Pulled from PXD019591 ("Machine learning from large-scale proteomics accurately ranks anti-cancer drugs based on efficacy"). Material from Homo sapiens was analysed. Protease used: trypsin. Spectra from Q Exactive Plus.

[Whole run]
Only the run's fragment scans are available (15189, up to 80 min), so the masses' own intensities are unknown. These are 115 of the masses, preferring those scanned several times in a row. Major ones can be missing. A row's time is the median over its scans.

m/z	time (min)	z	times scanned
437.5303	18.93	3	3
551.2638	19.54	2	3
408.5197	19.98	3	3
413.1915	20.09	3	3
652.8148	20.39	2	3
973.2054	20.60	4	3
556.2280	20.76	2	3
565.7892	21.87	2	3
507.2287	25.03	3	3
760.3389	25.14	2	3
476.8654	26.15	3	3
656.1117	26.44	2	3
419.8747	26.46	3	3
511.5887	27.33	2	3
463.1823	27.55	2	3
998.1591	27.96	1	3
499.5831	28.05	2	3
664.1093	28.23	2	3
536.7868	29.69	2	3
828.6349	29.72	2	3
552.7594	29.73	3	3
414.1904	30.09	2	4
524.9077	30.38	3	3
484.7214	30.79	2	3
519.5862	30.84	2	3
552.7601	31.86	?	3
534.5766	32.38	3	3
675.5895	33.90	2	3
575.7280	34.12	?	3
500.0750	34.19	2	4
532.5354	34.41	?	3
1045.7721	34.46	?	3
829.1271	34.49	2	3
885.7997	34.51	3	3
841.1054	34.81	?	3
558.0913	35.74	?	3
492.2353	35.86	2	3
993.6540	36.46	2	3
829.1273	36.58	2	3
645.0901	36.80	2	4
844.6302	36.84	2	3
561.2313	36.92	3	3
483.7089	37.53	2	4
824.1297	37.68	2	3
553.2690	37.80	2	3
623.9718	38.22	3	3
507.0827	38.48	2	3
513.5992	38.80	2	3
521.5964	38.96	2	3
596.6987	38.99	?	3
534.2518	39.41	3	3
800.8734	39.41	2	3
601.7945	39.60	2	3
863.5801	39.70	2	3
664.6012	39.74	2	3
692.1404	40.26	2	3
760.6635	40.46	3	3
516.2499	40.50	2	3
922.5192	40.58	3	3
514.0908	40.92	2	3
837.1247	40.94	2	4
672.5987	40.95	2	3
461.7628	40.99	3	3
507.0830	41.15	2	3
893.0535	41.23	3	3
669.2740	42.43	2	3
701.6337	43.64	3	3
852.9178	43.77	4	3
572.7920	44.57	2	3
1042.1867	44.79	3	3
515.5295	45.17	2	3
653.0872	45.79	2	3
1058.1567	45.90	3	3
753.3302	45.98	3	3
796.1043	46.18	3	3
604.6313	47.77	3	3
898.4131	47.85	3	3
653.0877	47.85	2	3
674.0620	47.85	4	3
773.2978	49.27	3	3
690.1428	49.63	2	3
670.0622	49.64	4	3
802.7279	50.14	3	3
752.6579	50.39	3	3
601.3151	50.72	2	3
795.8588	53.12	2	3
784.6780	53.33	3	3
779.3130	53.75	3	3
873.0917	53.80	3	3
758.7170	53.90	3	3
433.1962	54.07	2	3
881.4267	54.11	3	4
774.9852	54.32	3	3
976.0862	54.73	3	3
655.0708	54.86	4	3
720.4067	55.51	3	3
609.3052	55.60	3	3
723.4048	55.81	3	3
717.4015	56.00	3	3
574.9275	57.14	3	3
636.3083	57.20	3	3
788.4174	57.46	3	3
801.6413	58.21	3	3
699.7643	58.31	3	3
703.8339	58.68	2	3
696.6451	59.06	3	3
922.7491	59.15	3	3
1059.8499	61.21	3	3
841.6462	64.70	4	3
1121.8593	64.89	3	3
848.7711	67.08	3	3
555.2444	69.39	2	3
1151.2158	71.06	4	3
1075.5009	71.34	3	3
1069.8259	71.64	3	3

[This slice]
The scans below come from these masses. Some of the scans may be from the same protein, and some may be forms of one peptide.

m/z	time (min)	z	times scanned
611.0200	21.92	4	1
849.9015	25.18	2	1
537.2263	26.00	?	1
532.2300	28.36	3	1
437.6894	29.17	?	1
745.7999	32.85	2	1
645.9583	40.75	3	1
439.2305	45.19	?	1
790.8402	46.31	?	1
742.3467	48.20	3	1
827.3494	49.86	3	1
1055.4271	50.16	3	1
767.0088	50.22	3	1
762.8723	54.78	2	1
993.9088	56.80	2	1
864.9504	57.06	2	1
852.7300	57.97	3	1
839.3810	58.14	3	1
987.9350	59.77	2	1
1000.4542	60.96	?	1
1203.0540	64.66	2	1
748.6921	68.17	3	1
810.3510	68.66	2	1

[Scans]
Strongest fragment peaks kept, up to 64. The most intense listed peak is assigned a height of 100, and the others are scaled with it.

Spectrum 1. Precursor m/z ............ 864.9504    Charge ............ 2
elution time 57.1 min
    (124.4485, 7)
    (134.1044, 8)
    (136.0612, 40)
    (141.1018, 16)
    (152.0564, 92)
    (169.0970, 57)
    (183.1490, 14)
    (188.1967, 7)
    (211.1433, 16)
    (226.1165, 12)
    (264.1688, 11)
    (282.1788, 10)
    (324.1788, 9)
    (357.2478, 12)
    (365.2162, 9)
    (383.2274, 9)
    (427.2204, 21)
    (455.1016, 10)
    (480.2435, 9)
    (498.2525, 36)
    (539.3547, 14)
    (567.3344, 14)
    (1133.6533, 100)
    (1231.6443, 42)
Proposed peptides: {"APITDPQQLQLS[+79.9663]PLK": "90%"}
What each peak is: a2 (141.1018), b2 (169.0970), int(PI-CO) (183.1490), int(PI) (211.1433), int(PQ) (226.1165), b3-H2O (264.1688), b3 (282.1788), y3 (357.2478), b4-H2O (365.2162), b4 (383.2274), int(PITD) (427.2204), b5-H2O (480.2435), b5 (498.2525), y5-H3PO4 (539.3547), y10-H3PO4^2 (567.3344), y10-H3PO4 (1133.6533), y10 (1231.6443)

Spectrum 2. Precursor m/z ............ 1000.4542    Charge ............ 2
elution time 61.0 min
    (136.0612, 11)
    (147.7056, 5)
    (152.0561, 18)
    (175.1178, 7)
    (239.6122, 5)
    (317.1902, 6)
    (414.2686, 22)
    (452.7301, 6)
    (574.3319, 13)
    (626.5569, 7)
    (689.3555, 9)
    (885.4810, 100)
Proposed peptides: {"GLLSDS[+79.9663]M[+15.9949]TDVPVDTGVAAR": "35%", "GLLS[+79.9663]DSM[+15.9949]TDVPVDTGVAAR": "30%", "GLLSDSM[+15.9949]T[+79.9663]DVPVDTGVAAR": "25%"}
Localization is not certain.
What each peak is for the first candidate: y1 (175.1178), y3 (317.1902), y6 (574.3319), y7 (689.3555), y9 (885.4810)

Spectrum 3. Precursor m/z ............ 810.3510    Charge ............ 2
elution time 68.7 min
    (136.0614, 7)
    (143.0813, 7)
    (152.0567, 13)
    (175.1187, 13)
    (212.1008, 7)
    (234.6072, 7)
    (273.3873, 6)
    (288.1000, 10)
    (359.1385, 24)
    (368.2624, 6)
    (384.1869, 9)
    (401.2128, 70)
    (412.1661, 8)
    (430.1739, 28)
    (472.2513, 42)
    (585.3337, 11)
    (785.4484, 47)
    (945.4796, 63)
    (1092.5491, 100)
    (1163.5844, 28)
Proposed peptides: {"SMS[+79.9663]AAFC[+57.0215]SLLAPER": "65%", "S[+79.9663]MSAAFC[+57.0215]SLLAPER": "35%"}
Localization is not certain.
What each peak is for the first candidate: int(AA) (143.0813), y1 (175.1187), b3-H3PO4 (288.1000), b4-H3PO4 (359.1385), y3-NH3 (384.1869), y3 (401.2128), b5-H3PO4 (430.1739), y4 (472.2513), y5 (585.3337), y7 (785.4484), y8 (945.4796), y9 (1092.5491), y10 (1163.5844)

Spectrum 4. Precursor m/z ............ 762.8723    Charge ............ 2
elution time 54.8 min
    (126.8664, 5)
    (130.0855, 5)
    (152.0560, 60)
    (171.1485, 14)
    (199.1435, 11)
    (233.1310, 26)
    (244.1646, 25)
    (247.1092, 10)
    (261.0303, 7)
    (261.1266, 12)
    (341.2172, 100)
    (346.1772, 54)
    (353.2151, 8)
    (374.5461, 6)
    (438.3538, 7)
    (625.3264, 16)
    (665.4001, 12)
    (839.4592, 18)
Proposed peptides: {"VVM[+15.9949]LETLSQS[+79.9663]PPK": "65%", "VVM[+15.9949]LETLS[+79.9663]QSPPK": "20%"}
Localization is not certain.
What each peak is for the first candidate: y1-NH3 (130.0855), a2 (171.1485), b2 (199.1435), int(M[+15.9949]L-CO) (233.1310), y2 (244.1646), int(VM[+15.9949]) (247.1092), int(M[+15.9949]L) (261.1266), y3 (341.2172), b3 (346.1772), y6-H3PO4 (625.3264), y8-H3PO4 (839.4592)

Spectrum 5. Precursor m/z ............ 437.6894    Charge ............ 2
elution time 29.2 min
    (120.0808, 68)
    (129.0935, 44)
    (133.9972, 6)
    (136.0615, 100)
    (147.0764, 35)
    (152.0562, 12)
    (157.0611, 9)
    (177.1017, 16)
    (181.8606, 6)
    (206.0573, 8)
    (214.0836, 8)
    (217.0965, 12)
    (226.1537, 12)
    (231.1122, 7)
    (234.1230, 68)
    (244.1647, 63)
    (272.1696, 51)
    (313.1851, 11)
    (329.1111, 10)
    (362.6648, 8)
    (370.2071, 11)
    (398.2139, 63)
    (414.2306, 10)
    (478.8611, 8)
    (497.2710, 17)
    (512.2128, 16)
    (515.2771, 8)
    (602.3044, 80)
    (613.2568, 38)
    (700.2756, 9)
Proposed peptides: {"NFTTS[+79.9663]PK": "90%", "NFTT[+79.9663]SPK": "5%"}
Localization is not certain.
What each peak is for the first candidate: immonium F (120.0808), y2-H2O (226.1537), a2 (234.1230), y2 (244.1647), y3-H3PO4 (313.1851), y4-H3PO4 (414.2306), y4 (512.2128), y5-H3PO4 (515.2771), y5 (613.2568)

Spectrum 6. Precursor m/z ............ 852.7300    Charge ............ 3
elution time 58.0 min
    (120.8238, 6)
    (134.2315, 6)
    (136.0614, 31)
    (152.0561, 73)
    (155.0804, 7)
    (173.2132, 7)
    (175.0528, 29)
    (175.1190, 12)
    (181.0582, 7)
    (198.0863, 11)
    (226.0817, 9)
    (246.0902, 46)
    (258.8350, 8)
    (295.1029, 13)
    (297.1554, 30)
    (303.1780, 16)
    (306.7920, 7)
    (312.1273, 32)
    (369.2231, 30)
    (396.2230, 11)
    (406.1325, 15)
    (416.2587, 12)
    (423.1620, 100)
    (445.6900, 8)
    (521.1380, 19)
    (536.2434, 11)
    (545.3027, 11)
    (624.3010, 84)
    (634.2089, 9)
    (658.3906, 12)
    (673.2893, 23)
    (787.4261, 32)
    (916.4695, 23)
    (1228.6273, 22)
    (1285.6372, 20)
Proposed peptides: {"[-17.0265]-QNS[+79.9663]QLPAQVQNGPSQEELEIQR": "99%"}
What each peak is: int(GP) (155.0804), y1 (175.1190), a2 (198.0863), b2 (226.0817), b3-H3PO4 (295.1029), int(PAQ) (297.1554), y2 (303.1780), int(PAQV) (396.2230), y3 (416.2587), b4-H3PO4 (423.1620), b4 (521.1380), b5-H3PO4 (536.2434), y4 (545.3027), y5 (658.3906), y6 (787.4261), y7 (916.4695), y10 (1228.6273), y11 (1285.6372)

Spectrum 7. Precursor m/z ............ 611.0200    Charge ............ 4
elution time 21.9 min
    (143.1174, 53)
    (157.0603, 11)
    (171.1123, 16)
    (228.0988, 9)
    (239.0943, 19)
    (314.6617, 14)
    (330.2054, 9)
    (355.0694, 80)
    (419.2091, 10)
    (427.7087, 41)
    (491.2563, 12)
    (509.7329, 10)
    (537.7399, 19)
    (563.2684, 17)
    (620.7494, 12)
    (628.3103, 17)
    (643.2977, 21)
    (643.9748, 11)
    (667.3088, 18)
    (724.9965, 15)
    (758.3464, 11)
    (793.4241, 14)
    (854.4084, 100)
Proposed peptides: {"GLSSAGGGS[+79.9663]PHREDAQPEHSASAR": "35%", "GLS[+79.9663]SAGGGSPHREDAQPEHSASAR": "10%", "GLSS[+79.9663]AGGGSPHREDAQPEHSASAR": "10%"}
Localization is not certain.
What each peak is for the first candidate: a2 (143.1174), b2 (171.1123), y6^2 (314.6617), y8^2 (427.7087), y5 (491.2563), y15^3 (563.2684), y6 (628.3103), y8 (854.4084)

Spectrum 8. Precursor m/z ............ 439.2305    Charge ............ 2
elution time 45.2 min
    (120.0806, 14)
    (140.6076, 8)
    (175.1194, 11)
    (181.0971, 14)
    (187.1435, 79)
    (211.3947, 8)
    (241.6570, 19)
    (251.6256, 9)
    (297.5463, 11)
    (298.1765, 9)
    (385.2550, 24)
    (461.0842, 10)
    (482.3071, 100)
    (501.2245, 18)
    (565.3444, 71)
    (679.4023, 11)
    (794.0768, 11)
Proposed peptides: {"TLT[+79.9663]PPLR": "85%", "T[+79.9663]LTPPLR": "5%"}
Localization is not certain.
What each peak is for the first candidate: y1 (175.1194), a2 (187.1435), y4^2 (241.6570), b3-H3PO4 (298.1765), y3 (385.2550), y4 (482.3071), y5-H3PO4 (565.3444)

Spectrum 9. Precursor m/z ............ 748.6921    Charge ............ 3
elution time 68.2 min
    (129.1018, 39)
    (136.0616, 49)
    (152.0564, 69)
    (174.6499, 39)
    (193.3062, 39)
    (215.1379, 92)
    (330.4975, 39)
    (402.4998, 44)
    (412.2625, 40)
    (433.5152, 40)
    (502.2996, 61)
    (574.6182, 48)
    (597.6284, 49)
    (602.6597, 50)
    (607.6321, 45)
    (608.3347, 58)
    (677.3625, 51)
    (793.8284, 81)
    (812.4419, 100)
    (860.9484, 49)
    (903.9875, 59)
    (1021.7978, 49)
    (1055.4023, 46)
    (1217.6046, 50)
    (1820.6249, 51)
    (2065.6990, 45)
Proposed peptides: unidentified

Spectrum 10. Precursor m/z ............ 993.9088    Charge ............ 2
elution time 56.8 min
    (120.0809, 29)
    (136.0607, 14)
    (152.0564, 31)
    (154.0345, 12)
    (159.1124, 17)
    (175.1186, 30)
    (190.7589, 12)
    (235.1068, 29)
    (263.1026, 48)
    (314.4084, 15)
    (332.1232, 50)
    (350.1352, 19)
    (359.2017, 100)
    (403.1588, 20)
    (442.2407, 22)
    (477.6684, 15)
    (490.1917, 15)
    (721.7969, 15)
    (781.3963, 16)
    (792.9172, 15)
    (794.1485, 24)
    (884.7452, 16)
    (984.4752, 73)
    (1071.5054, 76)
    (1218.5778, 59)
Proposed peptides: {"DFSASYFSGEQEVT[+79.9663]PSR": "98%"}
What each peak is: immonium F (120.0809), y1 (175.1186), a2 (235.1068), b2 (263.1026), b3-H2O (332.1232), b3 (350.1352), y3 (359.2017), b4-H2O (403.1588), y4-H3PO4 (442.2407), b5-H2O (490.1917), y9-H3PO4 (984.4752), y10-H3PO4 (1071.5054), y11-H3PO4 (1218.5778)

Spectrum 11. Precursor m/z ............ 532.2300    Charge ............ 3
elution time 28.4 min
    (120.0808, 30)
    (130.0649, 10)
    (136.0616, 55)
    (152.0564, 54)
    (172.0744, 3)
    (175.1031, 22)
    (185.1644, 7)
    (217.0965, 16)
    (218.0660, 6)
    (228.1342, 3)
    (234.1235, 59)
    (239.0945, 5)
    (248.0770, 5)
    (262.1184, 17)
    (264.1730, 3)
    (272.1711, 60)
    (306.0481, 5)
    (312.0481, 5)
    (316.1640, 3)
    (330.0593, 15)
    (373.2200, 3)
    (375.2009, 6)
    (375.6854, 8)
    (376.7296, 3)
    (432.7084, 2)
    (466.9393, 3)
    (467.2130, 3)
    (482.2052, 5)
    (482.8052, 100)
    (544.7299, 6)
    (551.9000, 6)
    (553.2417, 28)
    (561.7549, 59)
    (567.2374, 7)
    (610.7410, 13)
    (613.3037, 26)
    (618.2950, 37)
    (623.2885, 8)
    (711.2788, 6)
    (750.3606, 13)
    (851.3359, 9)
Proposed peptides: {"NFIGNSNHGSQS[+79.9663]PR": "95%"}
What each peak is: immonium F (120.0808), a2 (234.1235), b2 (262.1184), y2 (272.1711), b3 (375.2009), y7-H3PO4^2 (375.6854), y8-H3PO4^2 (432.7084), y11-H3PO4^2 (561.7549), y11^2 (610.7410), y6-H3PO4 (613.3037), y12-H3PO4^2 (618.2950), y6 (711.2788), y7-H3PO4 (750.3606)

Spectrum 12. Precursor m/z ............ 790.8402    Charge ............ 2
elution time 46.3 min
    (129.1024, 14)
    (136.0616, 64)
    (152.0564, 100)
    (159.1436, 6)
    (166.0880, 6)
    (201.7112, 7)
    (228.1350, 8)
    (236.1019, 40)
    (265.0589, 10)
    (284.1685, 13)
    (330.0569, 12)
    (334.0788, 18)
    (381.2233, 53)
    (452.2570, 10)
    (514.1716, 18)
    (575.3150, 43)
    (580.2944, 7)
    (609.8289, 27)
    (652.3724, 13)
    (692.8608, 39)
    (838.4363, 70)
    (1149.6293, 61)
Proposed peptides: {"S[+79.9663]PS[+79.9663]PTLGESLAPHK": "99%"}
What each peak is: y1-H2O (129.1024), b2 (265.0589), y2 (284.1685), b3-H3PO4 (334.0788), y3 (381.2233), y4 (452.2570), y11^2 (575.3150), y12-H3PO4^2 (609.8289), y6 (652.3724), y8 (838.4363), y11 (1149.6293)

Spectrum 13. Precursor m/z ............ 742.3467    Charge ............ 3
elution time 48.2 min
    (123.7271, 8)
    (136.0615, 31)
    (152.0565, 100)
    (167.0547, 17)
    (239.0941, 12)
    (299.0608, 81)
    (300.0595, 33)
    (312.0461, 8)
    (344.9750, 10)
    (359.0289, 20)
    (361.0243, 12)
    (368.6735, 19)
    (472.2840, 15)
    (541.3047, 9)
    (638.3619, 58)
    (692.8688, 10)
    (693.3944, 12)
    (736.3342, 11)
Proposed peptides: {"AGISTTSVC[+57.0215]EGQIANPS[+79.9663]PISR": "60%"}
What each peak is: y6^2 (368.6735), y4 (472.2840), y5-H3PO4 (541.3047), y6-H3PO4 (638.3619), y6 (736.3342)

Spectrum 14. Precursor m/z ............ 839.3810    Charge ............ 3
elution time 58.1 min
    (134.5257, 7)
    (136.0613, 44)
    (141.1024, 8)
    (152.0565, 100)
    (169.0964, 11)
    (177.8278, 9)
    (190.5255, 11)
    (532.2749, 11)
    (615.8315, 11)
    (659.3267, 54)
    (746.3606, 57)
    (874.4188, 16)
Proposed peptides: {"LSPAYSLGSLTGAS[+79.9663]PC[+57.0215]QSPC[+57.0215]VQR": "40%", "LSPAYSLGS[+79.9663]LTGASPC[+57.0215]QSPC[+57.0215]VQR": "5%", "LS[+79.9663]PAYSLGSLTGASPC[+57.0215]QSPC[+57.0215]VQR": "5%"}
Localization is not certain.
What each peak is for the first candidate: int(PA-CO) (141.1024), int(PA) (169.0964), b5 (532.2749), y5 (659.3267), y6 (746.3606), y7 (874.4188)

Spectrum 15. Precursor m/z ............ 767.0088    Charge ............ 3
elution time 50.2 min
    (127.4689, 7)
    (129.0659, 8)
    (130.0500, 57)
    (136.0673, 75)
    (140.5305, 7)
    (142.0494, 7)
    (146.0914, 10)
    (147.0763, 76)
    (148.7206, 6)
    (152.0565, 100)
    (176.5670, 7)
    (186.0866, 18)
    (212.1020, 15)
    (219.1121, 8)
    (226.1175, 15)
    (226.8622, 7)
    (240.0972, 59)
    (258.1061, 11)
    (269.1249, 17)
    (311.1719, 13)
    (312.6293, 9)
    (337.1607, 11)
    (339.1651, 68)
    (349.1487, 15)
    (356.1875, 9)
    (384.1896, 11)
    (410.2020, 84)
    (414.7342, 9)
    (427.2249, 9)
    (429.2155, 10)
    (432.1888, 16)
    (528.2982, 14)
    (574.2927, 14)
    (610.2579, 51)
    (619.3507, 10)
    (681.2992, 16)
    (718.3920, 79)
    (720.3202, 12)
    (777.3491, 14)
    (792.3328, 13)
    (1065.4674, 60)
Proposed peptides: {"QQVAFYGQTLGQAQAHS[+79.9663]QEQ": "90%"}
What each peak is: y1-H2O (129.0659), y1-NH3 (130.0500), y1 (147.0763), int(GQ) (186.0866), int(AF) (219.1121), b2-NH3 (240.0972), y2-H2O (258.1061), int(QAH) (337.1607), b3-NH3 (339.1651), int(YGQ) (349.1487), b3 (356.1875), b4-NH3 (410.2020), b4 (427.2249), b5 (574.2927), y5-H3PO4 (610.2579), y6-H3PO4 (681.2992), b7-NH3 (777.3491), y10-H3PO4 (1065.4674)

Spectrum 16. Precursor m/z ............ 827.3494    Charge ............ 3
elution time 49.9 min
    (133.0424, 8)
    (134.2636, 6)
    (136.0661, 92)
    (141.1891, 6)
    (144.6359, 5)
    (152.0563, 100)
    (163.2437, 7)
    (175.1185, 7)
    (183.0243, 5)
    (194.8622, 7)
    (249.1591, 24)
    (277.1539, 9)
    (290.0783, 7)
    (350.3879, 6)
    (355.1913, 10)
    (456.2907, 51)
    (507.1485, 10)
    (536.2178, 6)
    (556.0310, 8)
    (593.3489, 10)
Proposed peptides: {"YLC[+57.0215]EGTES[+79.9663]PYQT[+79.9663]GQLHPAIR": "20%", "YLC[+57.0215]EGTES[+79.9663]PY[+79.9663]QTGQLHPAIR": "20%", "YLC[+57.0215]EGT[+79.9663]ES[+79.9663]PYQTGQLHPAIR": "10%"}
Localization is not certain.
What each peak is for the first candidate: immonium C(cam) (133.0424), y1 (175.1185), a2 (249.1591), b2 (277.1539), y4 (456.2907), y5 (593.3489)

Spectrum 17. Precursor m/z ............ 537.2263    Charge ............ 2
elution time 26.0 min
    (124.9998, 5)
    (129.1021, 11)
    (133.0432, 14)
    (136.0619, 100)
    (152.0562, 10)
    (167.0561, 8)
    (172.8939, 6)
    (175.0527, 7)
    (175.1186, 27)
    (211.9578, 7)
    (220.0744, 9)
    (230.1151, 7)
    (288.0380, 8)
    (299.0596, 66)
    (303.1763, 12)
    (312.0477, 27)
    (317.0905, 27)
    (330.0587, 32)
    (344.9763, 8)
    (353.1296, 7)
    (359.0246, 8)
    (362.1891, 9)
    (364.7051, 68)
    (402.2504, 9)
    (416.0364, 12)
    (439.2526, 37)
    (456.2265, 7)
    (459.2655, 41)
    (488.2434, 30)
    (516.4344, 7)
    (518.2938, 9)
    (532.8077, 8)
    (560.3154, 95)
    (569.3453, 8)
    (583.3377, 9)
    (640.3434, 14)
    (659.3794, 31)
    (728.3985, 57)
Proposed peptides: {"C[+57.0215]SS[+79.9663]VTGVQR": "90%", "C[+57.0215]S[+79.9663]SVTGVQR": "5%"}
Localization is not certain.
What each peak is for the first candidate: a1 (133.0432), y1 (175.1186), a2 (220.0744), y2 (303.1763), b3-H3PO4 (317.0905), y7-H3PO4^2 (364.7051), y3 (402.2504), y4 (459.2655), prec-H3PO4^2 (488.2434), y5 (560.3154), y6 (659.3794), y7-H3PO4 (728.3985)

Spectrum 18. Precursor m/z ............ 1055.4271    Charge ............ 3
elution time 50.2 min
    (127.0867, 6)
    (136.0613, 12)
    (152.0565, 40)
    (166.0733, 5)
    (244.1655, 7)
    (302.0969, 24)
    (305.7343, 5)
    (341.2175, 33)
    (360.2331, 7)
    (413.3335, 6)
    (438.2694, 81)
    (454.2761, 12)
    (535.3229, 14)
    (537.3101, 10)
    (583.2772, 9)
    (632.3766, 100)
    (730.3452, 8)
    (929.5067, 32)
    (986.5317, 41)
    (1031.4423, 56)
Proposed peptides: {"ADDFPVRDDPS[+79.9663]DVT[+79.9663]DEDEGPAEPPPPPK": "90%"}
What each peak is: y2 (244.1655), b3 (302.0969), y3 (341.2175), y4 (438.2694), y5 (535.3229), y6 (632.3766), y9 (929.5067), y10 (986.5317), b9 (1031.4423)

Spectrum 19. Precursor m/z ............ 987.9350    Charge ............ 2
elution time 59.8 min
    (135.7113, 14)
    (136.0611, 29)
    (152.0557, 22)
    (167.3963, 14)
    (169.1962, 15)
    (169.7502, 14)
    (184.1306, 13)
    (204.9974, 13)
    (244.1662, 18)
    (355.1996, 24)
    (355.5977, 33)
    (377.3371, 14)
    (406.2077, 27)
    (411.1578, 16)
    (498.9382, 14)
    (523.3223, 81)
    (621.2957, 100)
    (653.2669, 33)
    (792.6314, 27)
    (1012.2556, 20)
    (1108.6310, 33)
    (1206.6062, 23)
Proposed peptides: {"SC[+57.0215]SS[+79.9663]PAVSAVSQLPLS[+79.9663]PK": "40%", "S[+79.9663]C[+57.0215]SSPAVSAVSQLPLS[+79.9663]PK": "10%", "SC[+57.0215]S[+79.9663]SPAVSAVSQLPLS[+79.9663]PK": "10%"}
Localization is not certain.
What each peak is for the first candidate: y2 (244.1662), int(PAVS) (355.1996), y3 (411.1578), y5-H3PO4 (523.3223), y5 (621.2957), y11-H3PO4 (1108.6310), y11 (1206.6062)

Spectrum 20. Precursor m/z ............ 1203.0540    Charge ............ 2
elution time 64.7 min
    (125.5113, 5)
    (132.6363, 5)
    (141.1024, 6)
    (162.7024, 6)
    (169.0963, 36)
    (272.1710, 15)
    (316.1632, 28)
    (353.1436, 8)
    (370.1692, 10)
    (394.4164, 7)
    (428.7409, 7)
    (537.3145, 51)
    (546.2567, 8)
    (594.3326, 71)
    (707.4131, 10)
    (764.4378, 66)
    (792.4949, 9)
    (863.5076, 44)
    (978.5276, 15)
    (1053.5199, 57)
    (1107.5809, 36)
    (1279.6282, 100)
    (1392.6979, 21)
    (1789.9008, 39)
Proposed peptides: {"NSPAFLS[+79.9663]TDLGDEDVGLGPPAPR": "70%", "NSPAFLST[+79.9663]DLGDEDVGLGPPAPR": "25%"}
Localization is not certain.
What each peak is for the first candidate: int(PA-CO) (141.1024), int(PA) (169.0963), y2 (272.1710), int(PAF) (316.1632), b4-NH3 (353.1436), b4 (370.1692), y5 (537.3145), y6 (594.3326), y7 (707.4131), y8 (764.4378), y9 (863.5076), y10 (978.5276), y21-H3PO4^2 (1053.5199), y11 (1107.5809), y13 (1279.6282), y14 (1392.6979)

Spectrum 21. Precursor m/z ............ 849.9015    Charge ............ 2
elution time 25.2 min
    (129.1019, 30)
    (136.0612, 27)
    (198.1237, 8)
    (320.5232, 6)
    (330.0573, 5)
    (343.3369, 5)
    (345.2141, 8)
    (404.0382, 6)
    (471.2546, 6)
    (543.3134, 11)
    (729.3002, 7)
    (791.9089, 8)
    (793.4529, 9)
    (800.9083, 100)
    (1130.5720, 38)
Proposed peptides: {"KSVSS[+79.9663]PTSSNTPTPTK": "35%", "KS[+79.9663]VSSPTSSNTPTPTK": "20%"}
Localization is not certain.
What each peak is for the first candidate: y1-H2O (129.1019), b2-H2O (198.1237), y3 (345.2141), b5-H3PO4 (471.2546), y5 (543.3134), prec-H3PO4^2 (800.9083), y11 (1130.5720)

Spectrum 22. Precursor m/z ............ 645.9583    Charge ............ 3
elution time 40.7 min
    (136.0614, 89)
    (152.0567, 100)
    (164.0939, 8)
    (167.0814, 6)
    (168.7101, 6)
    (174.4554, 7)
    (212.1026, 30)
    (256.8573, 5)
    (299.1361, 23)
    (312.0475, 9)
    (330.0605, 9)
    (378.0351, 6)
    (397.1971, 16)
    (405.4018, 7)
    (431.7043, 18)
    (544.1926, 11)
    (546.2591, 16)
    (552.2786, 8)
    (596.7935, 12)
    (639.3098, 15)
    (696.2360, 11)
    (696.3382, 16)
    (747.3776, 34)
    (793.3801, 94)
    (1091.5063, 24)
Proposed peptides: {"AHS[+79.9663]PASTLPNSPGSTFER": "85%"}
What each peak is: int(PN) (212.1026), int(PNS) (299.1361), y7^2 (397.1971), y8-H2O^2 (431.7043), b5 (544.1926), y10^2 (546.2591), y4 (552.2786), y5 (639.3098), y6 (696.3382), b8-H3PO4 (747.3776), y7 (793.3801), y10 (1091.5063)

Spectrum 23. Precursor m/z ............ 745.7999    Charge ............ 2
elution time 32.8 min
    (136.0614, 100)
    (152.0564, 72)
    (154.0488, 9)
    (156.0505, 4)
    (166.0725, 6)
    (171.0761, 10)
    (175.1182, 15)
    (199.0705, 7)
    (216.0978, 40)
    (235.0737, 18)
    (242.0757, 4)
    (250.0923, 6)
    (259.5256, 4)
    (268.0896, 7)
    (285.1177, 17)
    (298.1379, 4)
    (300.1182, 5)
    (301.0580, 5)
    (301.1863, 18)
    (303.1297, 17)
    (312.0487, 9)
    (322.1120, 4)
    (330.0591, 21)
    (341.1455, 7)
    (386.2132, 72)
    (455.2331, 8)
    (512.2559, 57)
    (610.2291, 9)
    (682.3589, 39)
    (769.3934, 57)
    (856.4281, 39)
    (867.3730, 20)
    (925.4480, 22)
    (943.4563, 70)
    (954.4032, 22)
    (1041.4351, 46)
Proposed peptides: {"TNSM[+15.9949]SSSGLGS[+79.9663]PNR": "99%"}
What each peak is: y1 (175.1182), b2-NH3 (199.0705), b2 (216.0978), int(SM[+15.9949]) (235.0737), b3-H2O (285.1177), b3 (303.1297), y3 (386.2132), y4-H3PO4 (455.2331), y5-H3PO4 (512.2559), y5 (610.2291), y7-H3PO4 (682.3589), y8-H3PO4 (769.3934), y9-H3PO4 (856.4281), y8 (867.3730), y10-H3PO4 (943.4563), y9 (954.4032), y10 (1041.4351)

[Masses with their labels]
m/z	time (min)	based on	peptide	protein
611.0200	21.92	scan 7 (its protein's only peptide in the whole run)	GLSSAGGGS[+79.9663]PHREDAQPEHSASAR (only a guess)	BRF1, if the peptide is right (rests on one peptide)
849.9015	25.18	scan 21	KSVSS[+79.9663]PTSSNTPTPTK (only a guess)	SPECC1, if the peptide is right
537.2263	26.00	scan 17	C[+57.0215]SS[+79.9663]VTGVQR (site uncertain)	TBC1D4
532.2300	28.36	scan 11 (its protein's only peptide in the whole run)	NFIGNSNHGSQS[+79.9663]PR	MECOM (rests on one peptide)
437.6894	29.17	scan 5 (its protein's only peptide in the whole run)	NFTTS[+79.9663]PK (site uncertain)	USP4 (rests on one peptide)
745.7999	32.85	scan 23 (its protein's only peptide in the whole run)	TNSM[+15.9949]SSSGLGS[+79.9663]PNR	CNOT2 (rests on one peptide)
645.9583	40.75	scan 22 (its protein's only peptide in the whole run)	AHS[+79.9663]PASTLPNSPGSTFER	COL17A1 (rests on one peptide)
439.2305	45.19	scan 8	TLT[+79.9663]PPLR (site uncertain)	ZC3H13
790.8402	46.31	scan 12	S[+79.9663]PS[+79.9663]PTLGESLAPHK	PHLDB1
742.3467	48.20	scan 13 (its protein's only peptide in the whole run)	AGISTTSVC[+57.0215]EGQIANPS[+79.9663]PISR (uncertain)	FAM222B, if the peptide is right (rests on one peptide)
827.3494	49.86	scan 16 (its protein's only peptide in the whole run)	YLC[+57.0215]EGTES[+79.9663]PYQT[+79.9663]GQLHPAIR (only a guess)	PTPRK, if the peptide is right (rests on one peptide)
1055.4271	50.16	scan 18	ADDFPVRDDPS[+79.9663]DVT[+79.9663]DEDEGPAEPPPPPK	RABL6
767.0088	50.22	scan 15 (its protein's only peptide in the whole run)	QQVAFYGQTLGQAQAHS[+79.9663]QEQ	FUBP3 (rests on one peptide)
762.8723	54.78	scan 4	VVM[+15.9949]LETLSQS[+79.9663]PPK (site uncertain)	PCBP2
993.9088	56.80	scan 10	DFSASYFSGEQEVT[+79.9663]PSR	CENPF
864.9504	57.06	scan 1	APITDPQQLQLS[+79.9663]PLK	RRM2
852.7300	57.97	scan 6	[-17.0265]-QNS[+79.9663]QLPAQVQNGPSQEELEIQR	ENAH
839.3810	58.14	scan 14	LSPAYSLGSLTGAS[+79.9663]PC[+57.0215]QSPC[+57.0215]VQR (only a guess)	PHLDB1, if the peptide is right
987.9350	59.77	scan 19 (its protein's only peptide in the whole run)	SC[+57.0215]SS[+79.9663]PAVSAVSQLPLS[+79.9663]PK (only a guess)	ICE1, if the peptide is right (rests on one peptide)
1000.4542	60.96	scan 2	GLLSDS[+79.9663]M[+15.9949]TDVPVDTGVAAR (site uncertain)	TPD52L2
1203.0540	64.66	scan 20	NSPAFLS[+79.9663]TDLGDEDVGLGPPAPR (site uncertain)	SHANK2
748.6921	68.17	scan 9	unassigned	-
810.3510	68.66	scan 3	SMS[+79.9663]AAFC[+57.0215]SLLAPER (site uncertain)	RIN1